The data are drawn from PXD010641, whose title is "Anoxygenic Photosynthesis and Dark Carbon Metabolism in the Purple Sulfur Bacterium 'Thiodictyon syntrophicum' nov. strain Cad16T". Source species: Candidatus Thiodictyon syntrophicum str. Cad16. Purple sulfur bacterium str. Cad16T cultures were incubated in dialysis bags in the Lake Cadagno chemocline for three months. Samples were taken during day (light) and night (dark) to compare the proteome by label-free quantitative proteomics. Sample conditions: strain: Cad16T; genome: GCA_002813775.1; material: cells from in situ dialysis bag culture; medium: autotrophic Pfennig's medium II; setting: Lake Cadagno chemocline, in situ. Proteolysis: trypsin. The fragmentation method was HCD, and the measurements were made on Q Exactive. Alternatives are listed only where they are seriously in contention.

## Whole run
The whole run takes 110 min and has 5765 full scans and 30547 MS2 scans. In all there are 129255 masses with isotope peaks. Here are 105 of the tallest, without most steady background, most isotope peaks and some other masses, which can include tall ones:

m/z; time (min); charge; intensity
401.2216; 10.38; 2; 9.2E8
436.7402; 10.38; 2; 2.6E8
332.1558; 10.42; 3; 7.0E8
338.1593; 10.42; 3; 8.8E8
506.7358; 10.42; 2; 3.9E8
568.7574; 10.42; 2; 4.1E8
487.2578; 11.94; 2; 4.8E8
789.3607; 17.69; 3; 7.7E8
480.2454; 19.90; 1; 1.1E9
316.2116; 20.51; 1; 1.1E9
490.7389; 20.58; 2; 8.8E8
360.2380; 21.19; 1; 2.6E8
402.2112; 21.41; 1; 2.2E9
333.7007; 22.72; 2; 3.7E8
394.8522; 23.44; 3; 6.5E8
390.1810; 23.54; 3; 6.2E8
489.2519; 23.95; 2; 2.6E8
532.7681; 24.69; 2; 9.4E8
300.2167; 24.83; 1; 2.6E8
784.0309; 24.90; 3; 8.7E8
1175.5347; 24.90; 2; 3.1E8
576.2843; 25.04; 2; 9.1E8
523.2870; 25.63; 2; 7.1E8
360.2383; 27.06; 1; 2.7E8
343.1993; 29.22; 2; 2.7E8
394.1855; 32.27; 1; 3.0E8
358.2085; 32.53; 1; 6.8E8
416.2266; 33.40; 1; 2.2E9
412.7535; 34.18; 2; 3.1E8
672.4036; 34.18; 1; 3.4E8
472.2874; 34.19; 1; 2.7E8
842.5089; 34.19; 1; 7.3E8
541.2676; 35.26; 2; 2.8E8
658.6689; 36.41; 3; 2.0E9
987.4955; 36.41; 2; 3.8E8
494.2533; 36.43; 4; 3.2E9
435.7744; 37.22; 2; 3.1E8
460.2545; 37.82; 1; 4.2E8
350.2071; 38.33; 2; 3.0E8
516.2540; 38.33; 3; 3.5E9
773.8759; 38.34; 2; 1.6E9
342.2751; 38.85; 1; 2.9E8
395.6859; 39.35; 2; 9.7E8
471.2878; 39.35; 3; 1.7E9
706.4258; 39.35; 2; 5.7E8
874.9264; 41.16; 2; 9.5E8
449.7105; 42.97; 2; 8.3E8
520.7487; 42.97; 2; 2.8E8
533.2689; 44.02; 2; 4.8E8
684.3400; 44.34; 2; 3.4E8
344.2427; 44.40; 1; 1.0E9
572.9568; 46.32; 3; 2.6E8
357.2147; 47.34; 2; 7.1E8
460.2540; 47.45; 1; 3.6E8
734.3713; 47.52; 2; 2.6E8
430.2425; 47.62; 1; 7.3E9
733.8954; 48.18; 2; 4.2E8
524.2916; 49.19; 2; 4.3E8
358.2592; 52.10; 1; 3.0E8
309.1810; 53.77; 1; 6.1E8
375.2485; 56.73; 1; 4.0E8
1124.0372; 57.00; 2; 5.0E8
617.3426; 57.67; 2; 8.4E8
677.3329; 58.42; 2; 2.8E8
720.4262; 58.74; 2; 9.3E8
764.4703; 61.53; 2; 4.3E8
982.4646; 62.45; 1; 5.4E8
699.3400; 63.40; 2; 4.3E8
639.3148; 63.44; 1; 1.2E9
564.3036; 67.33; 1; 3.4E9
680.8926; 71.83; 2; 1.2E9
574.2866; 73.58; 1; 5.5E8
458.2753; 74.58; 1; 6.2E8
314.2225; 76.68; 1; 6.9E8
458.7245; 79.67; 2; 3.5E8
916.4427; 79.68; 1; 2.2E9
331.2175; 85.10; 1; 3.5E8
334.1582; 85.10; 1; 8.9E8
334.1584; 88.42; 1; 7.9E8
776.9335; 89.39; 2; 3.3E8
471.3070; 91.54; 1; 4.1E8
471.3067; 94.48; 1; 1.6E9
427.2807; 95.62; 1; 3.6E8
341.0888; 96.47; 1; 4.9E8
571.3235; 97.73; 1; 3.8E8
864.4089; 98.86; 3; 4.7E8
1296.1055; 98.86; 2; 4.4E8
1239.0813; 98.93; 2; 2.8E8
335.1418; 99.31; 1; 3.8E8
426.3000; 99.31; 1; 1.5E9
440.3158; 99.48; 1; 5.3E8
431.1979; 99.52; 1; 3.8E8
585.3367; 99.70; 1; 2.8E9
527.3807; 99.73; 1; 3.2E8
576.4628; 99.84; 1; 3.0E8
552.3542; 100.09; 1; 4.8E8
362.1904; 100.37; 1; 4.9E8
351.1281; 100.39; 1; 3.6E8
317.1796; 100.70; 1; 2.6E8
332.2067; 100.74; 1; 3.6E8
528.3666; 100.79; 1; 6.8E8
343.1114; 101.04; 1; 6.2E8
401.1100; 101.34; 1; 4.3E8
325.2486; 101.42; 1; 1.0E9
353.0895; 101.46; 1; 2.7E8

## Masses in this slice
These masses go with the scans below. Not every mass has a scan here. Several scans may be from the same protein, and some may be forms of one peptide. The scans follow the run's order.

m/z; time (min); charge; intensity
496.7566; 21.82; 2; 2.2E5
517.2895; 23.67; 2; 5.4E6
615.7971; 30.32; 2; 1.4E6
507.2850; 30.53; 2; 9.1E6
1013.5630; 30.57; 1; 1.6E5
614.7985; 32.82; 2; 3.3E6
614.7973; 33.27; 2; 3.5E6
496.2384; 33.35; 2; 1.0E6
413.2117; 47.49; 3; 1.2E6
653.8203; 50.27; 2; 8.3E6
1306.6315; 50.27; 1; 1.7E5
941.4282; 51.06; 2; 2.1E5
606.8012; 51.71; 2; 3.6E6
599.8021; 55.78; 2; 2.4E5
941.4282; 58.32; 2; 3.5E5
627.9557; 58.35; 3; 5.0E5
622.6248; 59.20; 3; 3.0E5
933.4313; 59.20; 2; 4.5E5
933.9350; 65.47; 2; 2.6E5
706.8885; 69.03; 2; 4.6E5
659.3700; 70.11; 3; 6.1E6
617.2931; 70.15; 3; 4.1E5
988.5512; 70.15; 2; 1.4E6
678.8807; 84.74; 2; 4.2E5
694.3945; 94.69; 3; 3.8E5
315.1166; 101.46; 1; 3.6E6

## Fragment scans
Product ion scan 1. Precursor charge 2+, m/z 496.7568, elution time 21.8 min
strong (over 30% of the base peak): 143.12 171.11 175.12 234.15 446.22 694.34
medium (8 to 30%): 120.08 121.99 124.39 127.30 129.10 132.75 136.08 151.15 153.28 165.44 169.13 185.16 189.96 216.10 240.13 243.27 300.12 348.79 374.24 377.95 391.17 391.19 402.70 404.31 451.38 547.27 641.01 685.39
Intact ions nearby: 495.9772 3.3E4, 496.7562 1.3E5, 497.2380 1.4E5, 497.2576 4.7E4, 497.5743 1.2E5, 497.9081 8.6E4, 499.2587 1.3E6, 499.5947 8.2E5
Possible peptides: {"VAQFTPDSK": 0.99}
Protein: PQQ-dependent catabolism-associated beta-propeller protein (THSYN_32720, A0A2K8UJE4, Candidatus Thiodictyon)
Fragment matches: 446.22 -> y(4), 234.15 -> y(2), 143.12 -> a(2), 694.34 -> y(6), 171.11 -> b(2), 300.12 -> PDS internal, 402.70 -> y(7)-H2O++, 547.27 -> y(5), 129.10 -> y(1)-H2O, 120.08 -> Imm-F

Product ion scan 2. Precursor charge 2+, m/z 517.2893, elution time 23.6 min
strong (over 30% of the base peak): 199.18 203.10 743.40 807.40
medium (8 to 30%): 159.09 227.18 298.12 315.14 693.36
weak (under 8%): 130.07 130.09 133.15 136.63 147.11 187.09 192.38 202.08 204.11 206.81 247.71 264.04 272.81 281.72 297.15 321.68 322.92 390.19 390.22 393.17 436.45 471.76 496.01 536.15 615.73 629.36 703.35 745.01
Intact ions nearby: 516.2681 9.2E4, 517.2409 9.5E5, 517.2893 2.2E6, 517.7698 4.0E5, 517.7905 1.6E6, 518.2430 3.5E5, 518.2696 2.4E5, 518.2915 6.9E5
Possible peptides: {"LINSQM(ox)ALK": 0.65}
Protein: Poly(3-hydroxyalkanoate) polymerase subunit PhaE (THSYN_06905, A0A2K8UGH2, Candidatus Thiodictyon), if the peptide is right
Fragment matches: 199.18 -> a(2), 807.40 -> y(7), 743.40 -> y(7)-CH4SO, 227.18 -> b(2), 693.36 -> y(6), 629.36 -> y(6)-CH4SO, 147.11 -> y(1), 703.35 -> b(6), 202.08 -> NS internal, 130.09 -> y(1)-NH3

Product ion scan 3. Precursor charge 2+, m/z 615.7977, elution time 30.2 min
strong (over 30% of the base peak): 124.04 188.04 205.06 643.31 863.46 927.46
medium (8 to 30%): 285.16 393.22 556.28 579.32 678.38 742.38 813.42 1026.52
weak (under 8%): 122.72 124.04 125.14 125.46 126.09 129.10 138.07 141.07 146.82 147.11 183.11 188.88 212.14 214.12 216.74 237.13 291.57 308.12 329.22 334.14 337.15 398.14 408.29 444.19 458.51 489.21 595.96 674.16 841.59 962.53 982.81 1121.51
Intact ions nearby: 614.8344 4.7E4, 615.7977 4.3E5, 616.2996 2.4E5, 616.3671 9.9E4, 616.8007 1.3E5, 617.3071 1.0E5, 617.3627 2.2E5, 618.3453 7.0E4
Possible peptides: {"GM(ox)VNAVSYM(ox)VK": 0.99}
Protein: Large ribosomal subunit protein uL30 (rpmD, A0A2K8UDI0, Candidatus Thiodictyon)
Fragment matches: 205.06 -> b(2), 643.31 -> y(5), 927.46 -> y(8), 863.46 -> y(8)-CH4SO, 742.38 -> y(6), 579.32 -> y(5)-CH4SO, 813.42 -> y(7), 678.38 -> y(6)-CH4SO, 1026.52 -> y(9), 393.22 -> y(3), 285.16 -> VNA internal, 556.28 -> y(4), 214.12 -> VN internal, 962.53 -> y(9)-CH4SO, 398.14 -> SYM(ox) internal, 329.22 -> y(3)-CH4SO, 141.07 -> b(2)-CH4SO, 129.10 -> y(1)-H2O, 489.21 -> b(5), 147.11 -> y(1)

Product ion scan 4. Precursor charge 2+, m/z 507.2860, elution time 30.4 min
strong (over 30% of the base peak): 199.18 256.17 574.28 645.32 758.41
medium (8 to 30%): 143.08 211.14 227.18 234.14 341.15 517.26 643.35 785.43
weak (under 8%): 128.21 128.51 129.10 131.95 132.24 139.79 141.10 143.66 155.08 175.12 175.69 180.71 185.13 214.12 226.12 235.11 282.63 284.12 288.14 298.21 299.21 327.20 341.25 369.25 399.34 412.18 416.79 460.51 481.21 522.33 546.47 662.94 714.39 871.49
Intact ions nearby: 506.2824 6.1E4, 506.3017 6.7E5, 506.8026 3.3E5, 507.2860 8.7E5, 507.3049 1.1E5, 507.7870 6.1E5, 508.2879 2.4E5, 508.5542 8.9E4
Possible peptides: {"AALIAGPADSK": 0.99}
Protein: Poly(3-hydroxyalkanoate) polymerase subunit PhaE (THSYN_06905, A0A2K8UGH2, Candidatus Thiodictyon)
Fragment matches: 645.32 -> y(7), 256.17 -> b(3), 199.18 -> LI-CO internal, 574.28 -> y(6), 758.41 -> y(8), 517.26 -> y(5), 227.18 -> LI internal, 234.14 -> y(2), 143.08 -> b(2), 341.15 -> GPAD internal, 369.25 -> b(4), 298.21 -> ALI internal, 155.08 -> GP internal, 226.12 -> AGP internal, 284.12 -> PAD internal, 871.49 -> y(9), 129.10 -> y(1)-H2O, 341.25 -> a(4), 185.13 -> AL internal

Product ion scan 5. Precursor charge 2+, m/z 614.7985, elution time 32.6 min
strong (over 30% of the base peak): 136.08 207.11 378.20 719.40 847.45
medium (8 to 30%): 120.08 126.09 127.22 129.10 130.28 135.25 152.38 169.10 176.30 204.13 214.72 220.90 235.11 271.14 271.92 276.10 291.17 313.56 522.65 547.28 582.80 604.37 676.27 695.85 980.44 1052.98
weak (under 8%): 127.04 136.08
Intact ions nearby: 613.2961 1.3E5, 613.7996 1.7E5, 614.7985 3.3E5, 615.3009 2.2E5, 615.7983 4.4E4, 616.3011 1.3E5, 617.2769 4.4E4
Possible peptides: {"AYM(ox)QDLISSGK": 0.99}
Protein: Poly(3-hydroxyalkanoate) polymerase subunit PhaE (THSYN_06905, A0A2K8UGH2, Candidatus Thiodictyon)
Fragment matches: 378.20 -> y(4), 207.11 -> a(2), 136.08 -> Imm-Y, 847.45 -> y(8), 719.40 -> y(7), 604.37 -> y(6), 276.10 -> M(ox)Q internal, 582.80 -> p-CH4SO++, 204.13 -> y(2), 235.11 -> b(2), 291.17 -> y(3), 129.10 -> y(1)-H2O

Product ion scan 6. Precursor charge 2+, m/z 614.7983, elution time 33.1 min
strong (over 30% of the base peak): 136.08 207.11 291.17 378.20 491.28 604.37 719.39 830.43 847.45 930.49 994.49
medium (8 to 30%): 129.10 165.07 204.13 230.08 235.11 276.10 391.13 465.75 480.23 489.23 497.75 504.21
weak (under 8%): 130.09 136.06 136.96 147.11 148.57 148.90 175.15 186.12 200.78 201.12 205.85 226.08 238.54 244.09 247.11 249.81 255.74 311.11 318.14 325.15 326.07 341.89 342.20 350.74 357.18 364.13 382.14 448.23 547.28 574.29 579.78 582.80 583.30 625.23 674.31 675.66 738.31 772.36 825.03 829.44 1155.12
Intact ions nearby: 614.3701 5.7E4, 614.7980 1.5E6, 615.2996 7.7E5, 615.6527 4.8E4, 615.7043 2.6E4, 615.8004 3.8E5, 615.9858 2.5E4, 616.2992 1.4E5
Same precursor as scan 5. Shared peaks include scan 5's b(2), y(2), y(3), y(4), y(6), y(7) and y(8).
Possible peptides: {"AYM(ox)QDLISSGK": 0.99}
Protein: Poly(3-hydroxyalkanoate) polymerase subunit PhaE (THSYN_06905, A0A2K8UGH2, Candidatus Thiodictyon)
Fragment matches: 378.20 -> y(4), 207.11 -> a(2), 136.08 -> Imm-Y, 847.45 -> y(8), 994.49 -> y(9), 719.39 -> y(7), 930.49 -> y(9)-CH4SO, 491.28 -> y(5), 604.37 -> y(6), 830.43 -> y(8)-NH3, 291.17 -> y(3), 204.13 -> y(2), 235.11 -> b(2), 497.75 -> y(9)++, 465.75 -> y(9)-CH4SO++, 276.10 -> M(ox)Q internal, 504.21 -> M(ox)QDL internal, 391.13 -> M(ox)QD internal, 129.10 -> y(1)-H2O, 489.23 -> y(9)-NH3++, 147.11 -> y(1), 583.30 -> p-CH4SO++ iso1, 311.11 -> YM(ox) internal, 582.80 -> p-CH4SO++, 318.14 -> b(3)-CH4SO, 382.14 -> b(3), 357.18 -> QDL internal, 625.23 -> b(5), 738.31 -> b(6), 674.31 -> b(6)-CH4SO, 364.13 -> b(3)-H2O, 201.12 -> IS internal, 829.44 -> y(8)-H2O, 186.12 -> y(2)-H2O, 244.09 -> QD internal, 130.09 -> y(1)-NH3, 342.20 -> DLI internal

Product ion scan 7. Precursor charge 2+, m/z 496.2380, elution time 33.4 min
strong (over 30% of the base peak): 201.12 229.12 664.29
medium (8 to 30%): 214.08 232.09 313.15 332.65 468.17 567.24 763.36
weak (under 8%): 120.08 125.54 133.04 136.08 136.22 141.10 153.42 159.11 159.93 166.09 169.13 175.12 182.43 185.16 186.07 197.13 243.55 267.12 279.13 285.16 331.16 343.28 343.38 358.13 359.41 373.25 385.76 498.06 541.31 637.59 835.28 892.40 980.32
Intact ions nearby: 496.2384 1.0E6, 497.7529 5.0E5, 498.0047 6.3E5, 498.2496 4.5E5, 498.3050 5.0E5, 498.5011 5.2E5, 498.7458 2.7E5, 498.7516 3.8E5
Possible peptides: not identified

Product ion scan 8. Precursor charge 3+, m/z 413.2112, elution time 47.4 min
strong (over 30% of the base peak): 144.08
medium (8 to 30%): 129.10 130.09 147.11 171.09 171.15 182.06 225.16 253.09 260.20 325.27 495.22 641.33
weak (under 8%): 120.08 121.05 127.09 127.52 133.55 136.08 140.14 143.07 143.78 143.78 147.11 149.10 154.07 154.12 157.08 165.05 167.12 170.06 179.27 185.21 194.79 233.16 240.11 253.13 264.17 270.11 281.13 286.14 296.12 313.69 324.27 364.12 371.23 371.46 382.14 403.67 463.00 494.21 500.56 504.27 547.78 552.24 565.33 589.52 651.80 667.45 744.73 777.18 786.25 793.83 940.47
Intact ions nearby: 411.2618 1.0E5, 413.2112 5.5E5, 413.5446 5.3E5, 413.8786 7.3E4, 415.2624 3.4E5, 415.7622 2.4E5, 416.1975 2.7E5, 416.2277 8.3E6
Possible peptides: unidentified

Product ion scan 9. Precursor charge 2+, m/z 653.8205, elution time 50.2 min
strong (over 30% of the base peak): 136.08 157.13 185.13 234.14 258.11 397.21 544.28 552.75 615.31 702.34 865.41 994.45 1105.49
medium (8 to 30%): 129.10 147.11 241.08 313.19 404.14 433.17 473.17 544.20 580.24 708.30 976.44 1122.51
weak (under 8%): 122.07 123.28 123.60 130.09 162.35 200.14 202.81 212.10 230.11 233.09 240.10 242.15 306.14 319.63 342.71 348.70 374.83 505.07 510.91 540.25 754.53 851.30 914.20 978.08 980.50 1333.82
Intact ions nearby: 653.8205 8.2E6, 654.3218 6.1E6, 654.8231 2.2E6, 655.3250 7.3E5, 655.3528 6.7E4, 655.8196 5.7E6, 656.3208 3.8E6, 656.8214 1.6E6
Possible peptides: {"ALQEYSAFYSK": 0.99}
Protein: Poly(3-hydroxyalkanoate) polymerase subunit PhaE (THSYN_06905, A0A2K8UGH2, Candidatus Thiodictyon)
Fragment matches: 157.13 -> a(2), 865.41 -> y(7), 552.75 -> y(9)-H2O++, 702.34 -> y(6), 994.45 -> y(8), 234.14 -> y(2), 397.21 -> y(3), 136.08 -> Imm-Y, 544.28 -> y(4), 615.31 -> y(5), 258.11 -> QE internal, 1105.49 -> y(9)-NH3, 185.13 -> b(2), 1122.51 -> y(9), 313.19 -> b(3), 976.44 -> y(8)-H2O, 147.11 -> y(1), 129.10 -> y(1)-H2O, 240.10 -> QE-H2O internal, 306.14 -> SAF internal, 230.11 -> QE-CO internal, 242.15 -> LQ internal, 130.09 -> y(1)-NH3

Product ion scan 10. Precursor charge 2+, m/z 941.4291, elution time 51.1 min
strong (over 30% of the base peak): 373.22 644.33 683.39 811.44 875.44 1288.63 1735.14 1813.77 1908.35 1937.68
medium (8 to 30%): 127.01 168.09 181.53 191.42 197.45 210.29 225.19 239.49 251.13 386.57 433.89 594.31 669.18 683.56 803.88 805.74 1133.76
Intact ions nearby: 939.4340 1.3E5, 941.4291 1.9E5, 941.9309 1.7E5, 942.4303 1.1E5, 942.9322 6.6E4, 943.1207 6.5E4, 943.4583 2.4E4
Possible peptides: {"MSEM(ox)VDGQLGALNM(ox)PTR": 0.40, "M(ox)SEMVDGQLGALNM(ox)PTR": 0.15}
These differ only in where the modification sits.
Protein: Poly(3-hydroxyalkanoate) polymerase subunit PhaE (THSYN_06905, A0A2K8UGH2, Candidatus Thiodictyon), if the peptide is right
Fragment matches (best match): 875.44 -> y(8), 373.22 -> y(3), 811.44 -> y(8)-CH4SO, 1288.63 -> y(12), 683.39 -> y(6)-CH4SO

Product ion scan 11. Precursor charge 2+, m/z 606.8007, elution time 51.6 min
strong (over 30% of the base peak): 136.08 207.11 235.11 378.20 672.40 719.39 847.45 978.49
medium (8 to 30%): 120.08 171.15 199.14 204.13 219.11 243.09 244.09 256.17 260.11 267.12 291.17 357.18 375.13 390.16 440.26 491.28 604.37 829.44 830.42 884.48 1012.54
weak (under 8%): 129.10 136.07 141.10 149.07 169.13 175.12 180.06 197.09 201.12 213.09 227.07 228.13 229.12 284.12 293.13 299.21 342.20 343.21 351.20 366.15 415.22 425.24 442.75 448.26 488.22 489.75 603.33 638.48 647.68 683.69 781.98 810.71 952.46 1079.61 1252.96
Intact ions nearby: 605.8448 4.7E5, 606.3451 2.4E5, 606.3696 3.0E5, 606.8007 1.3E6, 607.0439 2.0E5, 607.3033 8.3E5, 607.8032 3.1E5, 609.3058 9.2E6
Against scan 6, the neutral mass is about 16.00 Da lighter. The peaks in common include that scan's b(2), y(2), y(3), y(4), y(5), y(6), y(7) and y(8). Moved by the same mass, divided by the ion's charge: scan 6's b(3) to 366.15, y(9) to 978.49, y(9)++ to 489.75.
Possible peptides: {"AYMQDLISSGK": 0.99}
Protein: Poly(3-hydroxyalkanoate) polymerase subunit PhaE (THSYN_06905, A0A2K8UGH2, Candidatus Thiodictyon)
Fragment matches: 207.11 -> a(2), 136.08 -> Imm-Y, 378.20 -> y(4), 978.49 -> y(9), 235.11 -> b(2), 719.39 -> y(7), 847.45 -> y(8), 830.42 -> y(8)-NH3, 491.28 -> y(5), 291.17 -> y(3), 204.13 -> y(2), 604.37 -> y(6), 260.11 -> MQ internal, 244.09 -> QD internal, 829.44 -> y(8)-H2O, 357.18 -> QDL internal, 375.13 -> MQD internal, 129.10 -> y(1)-H2O, 415.22 -> y(8)-H2O++, 488.22 -> MQDL internal, 201.12 -> IS internal, 229.12 -> DL internal, 342.20 -> DLI internal, 489.75 -> y(9)++, 366.15 -> b(3)

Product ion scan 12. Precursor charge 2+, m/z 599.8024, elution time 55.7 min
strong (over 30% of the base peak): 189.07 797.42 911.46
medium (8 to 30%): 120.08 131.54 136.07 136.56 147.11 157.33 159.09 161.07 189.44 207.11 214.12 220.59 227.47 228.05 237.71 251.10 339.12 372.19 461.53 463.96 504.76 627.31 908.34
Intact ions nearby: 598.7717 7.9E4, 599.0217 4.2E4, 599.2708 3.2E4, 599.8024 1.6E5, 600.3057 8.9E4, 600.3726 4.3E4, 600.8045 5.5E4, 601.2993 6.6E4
Possible peptides: {"GMVNAVSYMVK": 0.99}
Protein: Large ribosomal subunit protein uL30 (rpmD, A0A2K8UDI0, Candidatus Thiodictyon)
Fragment matches: 911.46 -> y(8), 797.42 -> y(7), 189.07 -> b(2), 147.11 -> y(1), 627.31 -> y(5), 214.12 -> VN internal, 251.10 -> SY internal, 372.19 -> NAVS internal, 161.07 -> a(2), 136.07 -> Imm-Y

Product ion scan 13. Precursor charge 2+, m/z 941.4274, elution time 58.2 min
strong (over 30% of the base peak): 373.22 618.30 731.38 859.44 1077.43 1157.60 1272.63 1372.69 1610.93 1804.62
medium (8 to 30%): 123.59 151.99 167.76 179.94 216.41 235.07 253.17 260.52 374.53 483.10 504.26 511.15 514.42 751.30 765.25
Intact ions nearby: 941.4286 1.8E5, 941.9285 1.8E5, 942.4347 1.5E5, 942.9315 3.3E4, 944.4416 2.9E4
Possible peptides: {"M(ox)SEM(ox)VDGQLGALNMPTR": 0.99}
Protein: Poly(3-hydroxyalkanoate) polymerase subunit PhaE (THSYN_06905, A0A2K8UGH2, Candidatus Thiodictyon)
Fragment matches: 859.44 -> y(8), 1157.60 -> y(11), 618.30 -> y(5), 1272.63 -> y(12), 731.38 -> y(6), 373.22 -> y(3), 504.26 -> y(4), 511.15 -> b(4), 235.07 -> b(2)

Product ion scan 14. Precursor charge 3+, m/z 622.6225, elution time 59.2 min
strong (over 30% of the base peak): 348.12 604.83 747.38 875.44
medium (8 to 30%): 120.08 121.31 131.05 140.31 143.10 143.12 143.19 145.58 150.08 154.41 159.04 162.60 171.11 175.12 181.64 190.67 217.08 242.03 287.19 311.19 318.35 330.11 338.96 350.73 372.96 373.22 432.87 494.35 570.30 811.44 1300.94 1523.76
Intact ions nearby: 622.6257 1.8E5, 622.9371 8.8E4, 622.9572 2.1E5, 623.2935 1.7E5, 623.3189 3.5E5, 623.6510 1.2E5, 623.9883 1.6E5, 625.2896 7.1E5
Possible peptides: {"MSEMVDGQLGALNM(ox)PTR": 0.90}
Protein: Poly(3-hydroxyalkanoate) polymerase subunit PhaE (THSYN_06905, A0A2K8UGH2, Candidatus Thiodictyon)
Fragment matches: 875.44 -> y(8), 747.38 -> y(6), 348.12 -> b(3), 175.12 -> y(1), 570.30 -> y(5)-CH4SO, 811.44 -> y(8)-CH4SO, 373.22 -> y(3), 330.11 -> b(3)-H2O

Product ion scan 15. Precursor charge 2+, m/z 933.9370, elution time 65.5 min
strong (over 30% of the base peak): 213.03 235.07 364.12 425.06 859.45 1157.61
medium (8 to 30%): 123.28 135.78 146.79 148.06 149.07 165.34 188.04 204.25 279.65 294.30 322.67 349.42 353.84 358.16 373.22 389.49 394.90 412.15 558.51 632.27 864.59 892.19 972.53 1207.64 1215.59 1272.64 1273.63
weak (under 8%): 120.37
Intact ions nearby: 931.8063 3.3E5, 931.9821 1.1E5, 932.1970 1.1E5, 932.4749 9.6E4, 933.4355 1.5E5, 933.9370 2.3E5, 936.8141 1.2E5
Possible peptides: {"M(ox)SEMVDGQLGALNMPTR isolated at M+1": 0.90}
Protein: Poly(3-hydroxyalkanoate) polymerase subunit PhaE (THSYN_06905, A0A2K8UGH2, Candidatus Thiodictyon)
Fragment matches: 859.45 -> y(8), 1157.61 -> y(11), 235.07 -> b(2), 364.12 -> b(3), 972.53 -> y(9), 1273.63 -> y(12) iso1, 373.22 -> y(3), 1272.64 -> y(12)

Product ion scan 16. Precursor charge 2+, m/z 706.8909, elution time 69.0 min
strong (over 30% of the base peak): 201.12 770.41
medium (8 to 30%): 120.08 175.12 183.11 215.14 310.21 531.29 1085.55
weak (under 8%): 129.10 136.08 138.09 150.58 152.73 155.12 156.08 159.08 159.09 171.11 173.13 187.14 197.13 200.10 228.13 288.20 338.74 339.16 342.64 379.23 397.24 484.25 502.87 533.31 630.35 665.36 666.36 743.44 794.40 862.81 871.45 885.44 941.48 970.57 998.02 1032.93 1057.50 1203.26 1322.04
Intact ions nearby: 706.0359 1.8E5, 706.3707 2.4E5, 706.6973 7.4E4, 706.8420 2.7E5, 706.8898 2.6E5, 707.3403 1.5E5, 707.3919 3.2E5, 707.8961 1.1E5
Possible peptides: {"LTLSLDPGAEQLR": 0.99}
Protein: DNA polymerase III subunit gamma/tau (dnaX, A0A2K8UB05, Candidatus Thiodictyon)
Fragment matches: 770.41 -> y(7), 201.12 -> LS internal, 183.11 -> LS-H2O internal, 1085.55 -> y(10), 175.12 -> y(1), 310.21 -> b(3)-H2O, 215.14 -> b(2), 173.13 -> LS-CO internal, 197.13 -> b(2)-H2O, 885.44 -> y(8), 397.24 -> b(4)-H2O, 187.14 -> a(2), 288.20 -> y(2)

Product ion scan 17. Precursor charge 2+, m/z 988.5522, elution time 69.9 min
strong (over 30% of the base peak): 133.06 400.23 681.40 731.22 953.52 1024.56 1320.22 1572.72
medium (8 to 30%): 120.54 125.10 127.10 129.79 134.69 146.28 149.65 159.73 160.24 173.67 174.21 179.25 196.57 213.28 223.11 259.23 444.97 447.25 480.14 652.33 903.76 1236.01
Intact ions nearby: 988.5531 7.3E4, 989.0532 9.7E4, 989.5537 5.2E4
Possible peptides: {"VLQAQVEALASGQPLAPGAR": 0.60}
Protein: Poly(3-hydroxyalkanoate) polymerase subunit PhaE (THSYN_06905, A0A2K8UGH2, Candidatus Thiodictyon), if the peptide is right
Fragment matches: 400.23 -> y(4), 681.40 -> y(7), 1024.56 -> y(11), 953.52 -> y(10)

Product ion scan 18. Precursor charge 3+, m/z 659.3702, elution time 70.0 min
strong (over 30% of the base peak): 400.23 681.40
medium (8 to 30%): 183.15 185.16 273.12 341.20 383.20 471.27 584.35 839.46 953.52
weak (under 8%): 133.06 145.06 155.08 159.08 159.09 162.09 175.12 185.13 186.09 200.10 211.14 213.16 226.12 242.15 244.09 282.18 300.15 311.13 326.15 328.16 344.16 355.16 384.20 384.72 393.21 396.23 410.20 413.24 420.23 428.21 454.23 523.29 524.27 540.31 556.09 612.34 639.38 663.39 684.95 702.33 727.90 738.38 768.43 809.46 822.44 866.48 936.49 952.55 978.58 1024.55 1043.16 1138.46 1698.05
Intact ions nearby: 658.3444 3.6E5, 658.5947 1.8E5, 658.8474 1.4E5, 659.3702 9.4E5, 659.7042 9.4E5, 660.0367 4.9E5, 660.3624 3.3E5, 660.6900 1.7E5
Possible peptides: {"VLQAQVEALASGQPLAPGAR": 0.99}
Protein: Poly(3-hydroxyalkanoate) polymerase subunit PhaE (THSYN_06905, A0A2K8UGH2, Candidatus Thiodictyon)
Fragment matches: 681.40 -> y(7), 400.23 -> y(4), 471.27 -> y(5), 341.20 -> y(7)++, 839.46 -> b(8), 185.16 -> a(2), 953.52 -> y(10), 383.20 -> y(4)-NH3, 183.15 -> PL-CO internal, 584.35 -> y(6), 273.12 -> SGQ internal, 282.18 -> PLA internal, 866.48 -> y(9), 1024.55 -> y(11), 211.14 -> PL internal, 952.55 -> b(9), 186.09 -> GQ internal, 540.31 -> b(5), 639.38 -> b(6), 300.15 -> VEA internal, 213.16 -> b(2), 175.12 -> y(1), 145.06 -> SG internal, 809.46 -> y(8), 226.12 -> QP internal, 768.43 -> b(7), 200.10 -> QA internal, 428.21 -> AQVE internal, 822.44 -> b(8)-NH3, 242.15 -> LQ internal, 159.08 -> AS internal, 936.49 -> y(10)-NH3, 185.13 -> AL internal, 523.29 -> b(5)-NH3, 155.08 -> PG internal, 344.16 -> ASGQ internal, 413.24 -> VEAL internal, 328.16 -> QAQ internal

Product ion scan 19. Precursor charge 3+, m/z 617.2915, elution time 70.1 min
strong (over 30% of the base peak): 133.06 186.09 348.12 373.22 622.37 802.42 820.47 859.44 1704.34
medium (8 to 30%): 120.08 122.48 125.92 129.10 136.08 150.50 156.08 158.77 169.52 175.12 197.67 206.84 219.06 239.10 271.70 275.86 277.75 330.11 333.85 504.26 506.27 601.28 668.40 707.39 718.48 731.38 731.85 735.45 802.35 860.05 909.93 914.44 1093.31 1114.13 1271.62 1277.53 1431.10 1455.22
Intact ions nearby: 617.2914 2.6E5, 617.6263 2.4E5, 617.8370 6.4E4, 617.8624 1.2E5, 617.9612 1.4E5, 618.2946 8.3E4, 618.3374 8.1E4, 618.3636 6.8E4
Relative to scan 14, this peptide measures about 15.99 Da lighter. Shared peaks include that scan's b(3), y(1) and y(3). Moved by the same mass: scan 14's y(6) to 731.38, y(8) to 859.44.
Possible peptides: {"MSEMVDGQLGALNMPTR": 0.90}
Protein: Poly(3-hydroxyalkanoate) polymerase subunit PhaE (THSYN_06905, A0A2K8UGH2, Candidatus Thiodictyon)
Fragment matches: 859.44 -> y(8), 373.22 -> y(3), 348.12 -> b(3), 802.42 -> y(7), 504.26 -> y(4), 601.28 -> y(5)-NH3, 731.38 -> y(6), 330.11 -> b(3)-H2O, 175.12 -> y(1)

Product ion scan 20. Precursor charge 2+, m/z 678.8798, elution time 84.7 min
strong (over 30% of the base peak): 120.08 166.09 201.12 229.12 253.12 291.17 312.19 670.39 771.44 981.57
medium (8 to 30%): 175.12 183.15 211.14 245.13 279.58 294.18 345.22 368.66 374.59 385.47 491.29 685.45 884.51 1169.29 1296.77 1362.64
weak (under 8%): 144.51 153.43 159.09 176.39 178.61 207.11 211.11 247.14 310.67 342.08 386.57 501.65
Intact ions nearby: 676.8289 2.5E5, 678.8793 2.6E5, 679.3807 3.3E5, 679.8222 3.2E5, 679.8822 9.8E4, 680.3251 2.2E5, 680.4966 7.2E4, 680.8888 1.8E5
Possible peptides: {"EVFPLTPLDAVR": 0.99}
Protein: Tellurium resistance protein TerY (THSYN_05215, A0A2K8U4A8, Candidatus Thiodictyon)
Fragment matches: 981.57 -> y(9), 670.39 -> y(6), 120.08 -> Imm-F, 229.12 -> b(2), 201.12 -> a(2), 771.44 -> y(7), 312.19 -> PLT internal, 345.22 -> y(3), 183.15 -> PL-CO internal, 884.51 -> y(8), 211.14 -> PL internal, 491.29 -> y(9)++, 294.18 -> PLT-H2O internal, 245.13 -> FP internal, 175.12 -> y(1), 247.14 -> VF internal, 211.11 -> b(2)-H2O

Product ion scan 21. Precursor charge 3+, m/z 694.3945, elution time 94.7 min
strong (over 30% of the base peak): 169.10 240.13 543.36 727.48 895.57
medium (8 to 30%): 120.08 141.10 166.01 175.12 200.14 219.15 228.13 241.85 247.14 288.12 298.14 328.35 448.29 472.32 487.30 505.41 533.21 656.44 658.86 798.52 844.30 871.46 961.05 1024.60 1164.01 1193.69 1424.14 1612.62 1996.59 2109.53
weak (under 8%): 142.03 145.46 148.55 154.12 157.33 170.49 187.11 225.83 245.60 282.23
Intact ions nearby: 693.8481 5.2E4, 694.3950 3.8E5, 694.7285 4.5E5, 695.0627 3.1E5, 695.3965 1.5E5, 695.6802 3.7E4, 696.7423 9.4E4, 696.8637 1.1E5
Possible peptides: {"FVLETEGLPAEPAALALLAR": 0.90}
Protein: DNA polymerase III subunit gamma/tau (dnaX, A0A2K8UB05, Candidatus Thiodictyon)
Fragment matches: 895.57 -> y(9), 169.10 -> PA internal, 543.36 -> y(5), 727.48 -> y(7), 240.13 -> PAA internal, 298.14 -> PAE internal, 798.52 -> y(8), 656.44 -> y(6), 472.32 -> y(4), 219.15 -> a(2), 871.46 -> b(8)-H2O, 120.08 -> Imm-F, 141.10 -> PA-CO internal, 1024.60 -> y(10), 448.29 -> y(9)++, 175.12 -> y(1), 288.12 -> TEG internal, 247.14 -> b(2)

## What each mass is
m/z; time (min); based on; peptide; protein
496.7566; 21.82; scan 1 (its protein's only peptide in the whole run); VAQFTPDSK; PQQ-dependent catabolism-associated beta-propeller protein (A0A2K8UJE4) (rests on one peptide)
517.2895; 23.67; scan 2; LINSQM(ox)ALK (uncertain); Poly(3-hydroxyalkanoate) polymerase subunit PhaE (A0A2K8UGH2), if the peptide is right
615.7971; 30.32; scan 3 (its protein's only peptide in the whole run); GM(ox)VNAVSYM(ox)VK; rpmD (rests on one peptide)
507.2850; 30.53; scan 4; AALIAGPADSK; Poly(3-hydroxyalkanoate) polymerase subunit PhaE (A0A2K8UGH2)
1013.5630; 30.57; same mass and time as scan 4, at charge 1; AALIAGPADSK; Poly(3-hydroxyalkanoate) polymerase subunit PhaE (A0A2K8UGH2)
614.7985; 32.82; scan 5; AYM(ox)QDLISSGK; Poly(3-hydroxyalkanoate) polymerase subunit PhaE (A0A2K8UGH2)
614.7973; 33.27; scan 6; AYM(ox)QDLISSGK; Poly(3-hydroxyalkanoate) polymerase subunit PhaE (A0A2K8UGH2)
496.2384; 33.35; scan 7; unknown; -
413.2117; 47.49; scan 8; unknown; -
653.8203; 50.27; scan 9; ALQEYSAFYSK; Poly(3-hydroxyalkanoate) polymerase subunit PhaE (A0A2K8UGH2)
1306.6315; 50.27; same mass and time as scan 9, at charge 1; ALQEYSAFYSK; Poly(3-hydroxyalkanoate) polymerase subunit PhaE (A0A2K8UGH2)
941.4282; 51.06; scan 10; MSEM(ox)VDGQLGALNM(ox)PTR (only a guess); Poly(3-hydroxyalkanoate) polymerase subunit PhaE (A0A2K8UGH2), if the peptide is right
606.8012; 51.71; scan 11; AYMQDLISSGK; Poly(3-hydroxyalkanoate) polymerase subunit PhaE (A0A2K8UGH2)
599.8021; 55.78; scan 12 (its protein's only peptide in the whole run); GMVNAVSYMVK; rpmD (rests on one peptide)
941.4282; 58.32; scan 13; M(ox)SEM(ox)VDGQLGALNMPTR; Poly(3-hydroxyalkanoate) polymerase subunit PhaE (A0A2K8UGH2)
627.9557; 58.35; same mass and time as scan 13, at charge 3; M(ox)SEM(ox)VDGQLGALNMPTR; Poly(3-hydroxyalkanoate) polymerase subunit PhaE (A0A2K8UGH2)
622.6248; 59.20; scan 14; MSEMVDGQLGALNM(ox)PTR; Poly(3-hydroxyalkanoate) polymerase subunit PhaE (A0A2K8UGH2)
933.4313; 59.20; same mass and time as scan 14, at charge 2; MSEMVDGQLGALNM(ox)PTR; Poly(3-hydroxyalkanoate) polymerase subunit PhaE (A0A2K8UGH2)
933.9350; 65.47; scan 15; M(ox)SEMVDGQLGALNMPTR isolated at M+1; Poly(3-hydroxyalkanoate) polymerase subunit PhaE (A0A2K8UGH2)
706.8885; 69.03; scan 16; LTLSLDPGAEQLR; dnaX
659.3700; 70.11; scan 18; VLQAQVEALASGQPLAPGAR; Poly(3-hydroxyalkanoate) polymerase subunit PhaE (A0A2K8UGH2)
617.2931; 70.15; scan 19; MSEMVDGQLGALNMPTR; Poly(3-hydroxyalkanoate) polymerase subunit PhaE (A0A2K8UGH2)
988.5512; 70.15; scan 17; VLQAQVEALASGQPLAPGAR (uncertain); Poly(3-hydroxyalkanoate) polymerase subunit PhaE (A0A2K8UGH2), if the peptide is right
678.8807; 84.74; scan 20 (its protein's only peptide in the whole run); EVFPLTPLDAVR; Tellurium resistance protein TerY (A0A2K8U4A8) (rests on one peptide)
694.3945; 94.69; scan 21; FVLETEGLPAEPAALALLAR; dnaX
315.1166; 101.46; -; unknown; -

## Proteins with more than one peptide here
- Scans 4, 5, 6, 9, 11, 13, 14, 15, 18 and 19: 5 peptides of Poly(3-hydroxyalkanoate) polymerase subunit PhaE (THSYN_06905, A0A2K8UGH2, Candidatus Thiodictyon). These scans cover residues 183-193, 204-214, 261-277, 303-322 and 331-341 of its 355 residues. Scans 2, 10 and 17 may belong here too.
- Scans 16 and 21: 2 peptides of DNA polymerase III subunit gamma/tau (dnaX, A0A2K8UB05, Candidatus Thiodictyon). These scans cover residues 189-208 and 475-487 of its 566 residues.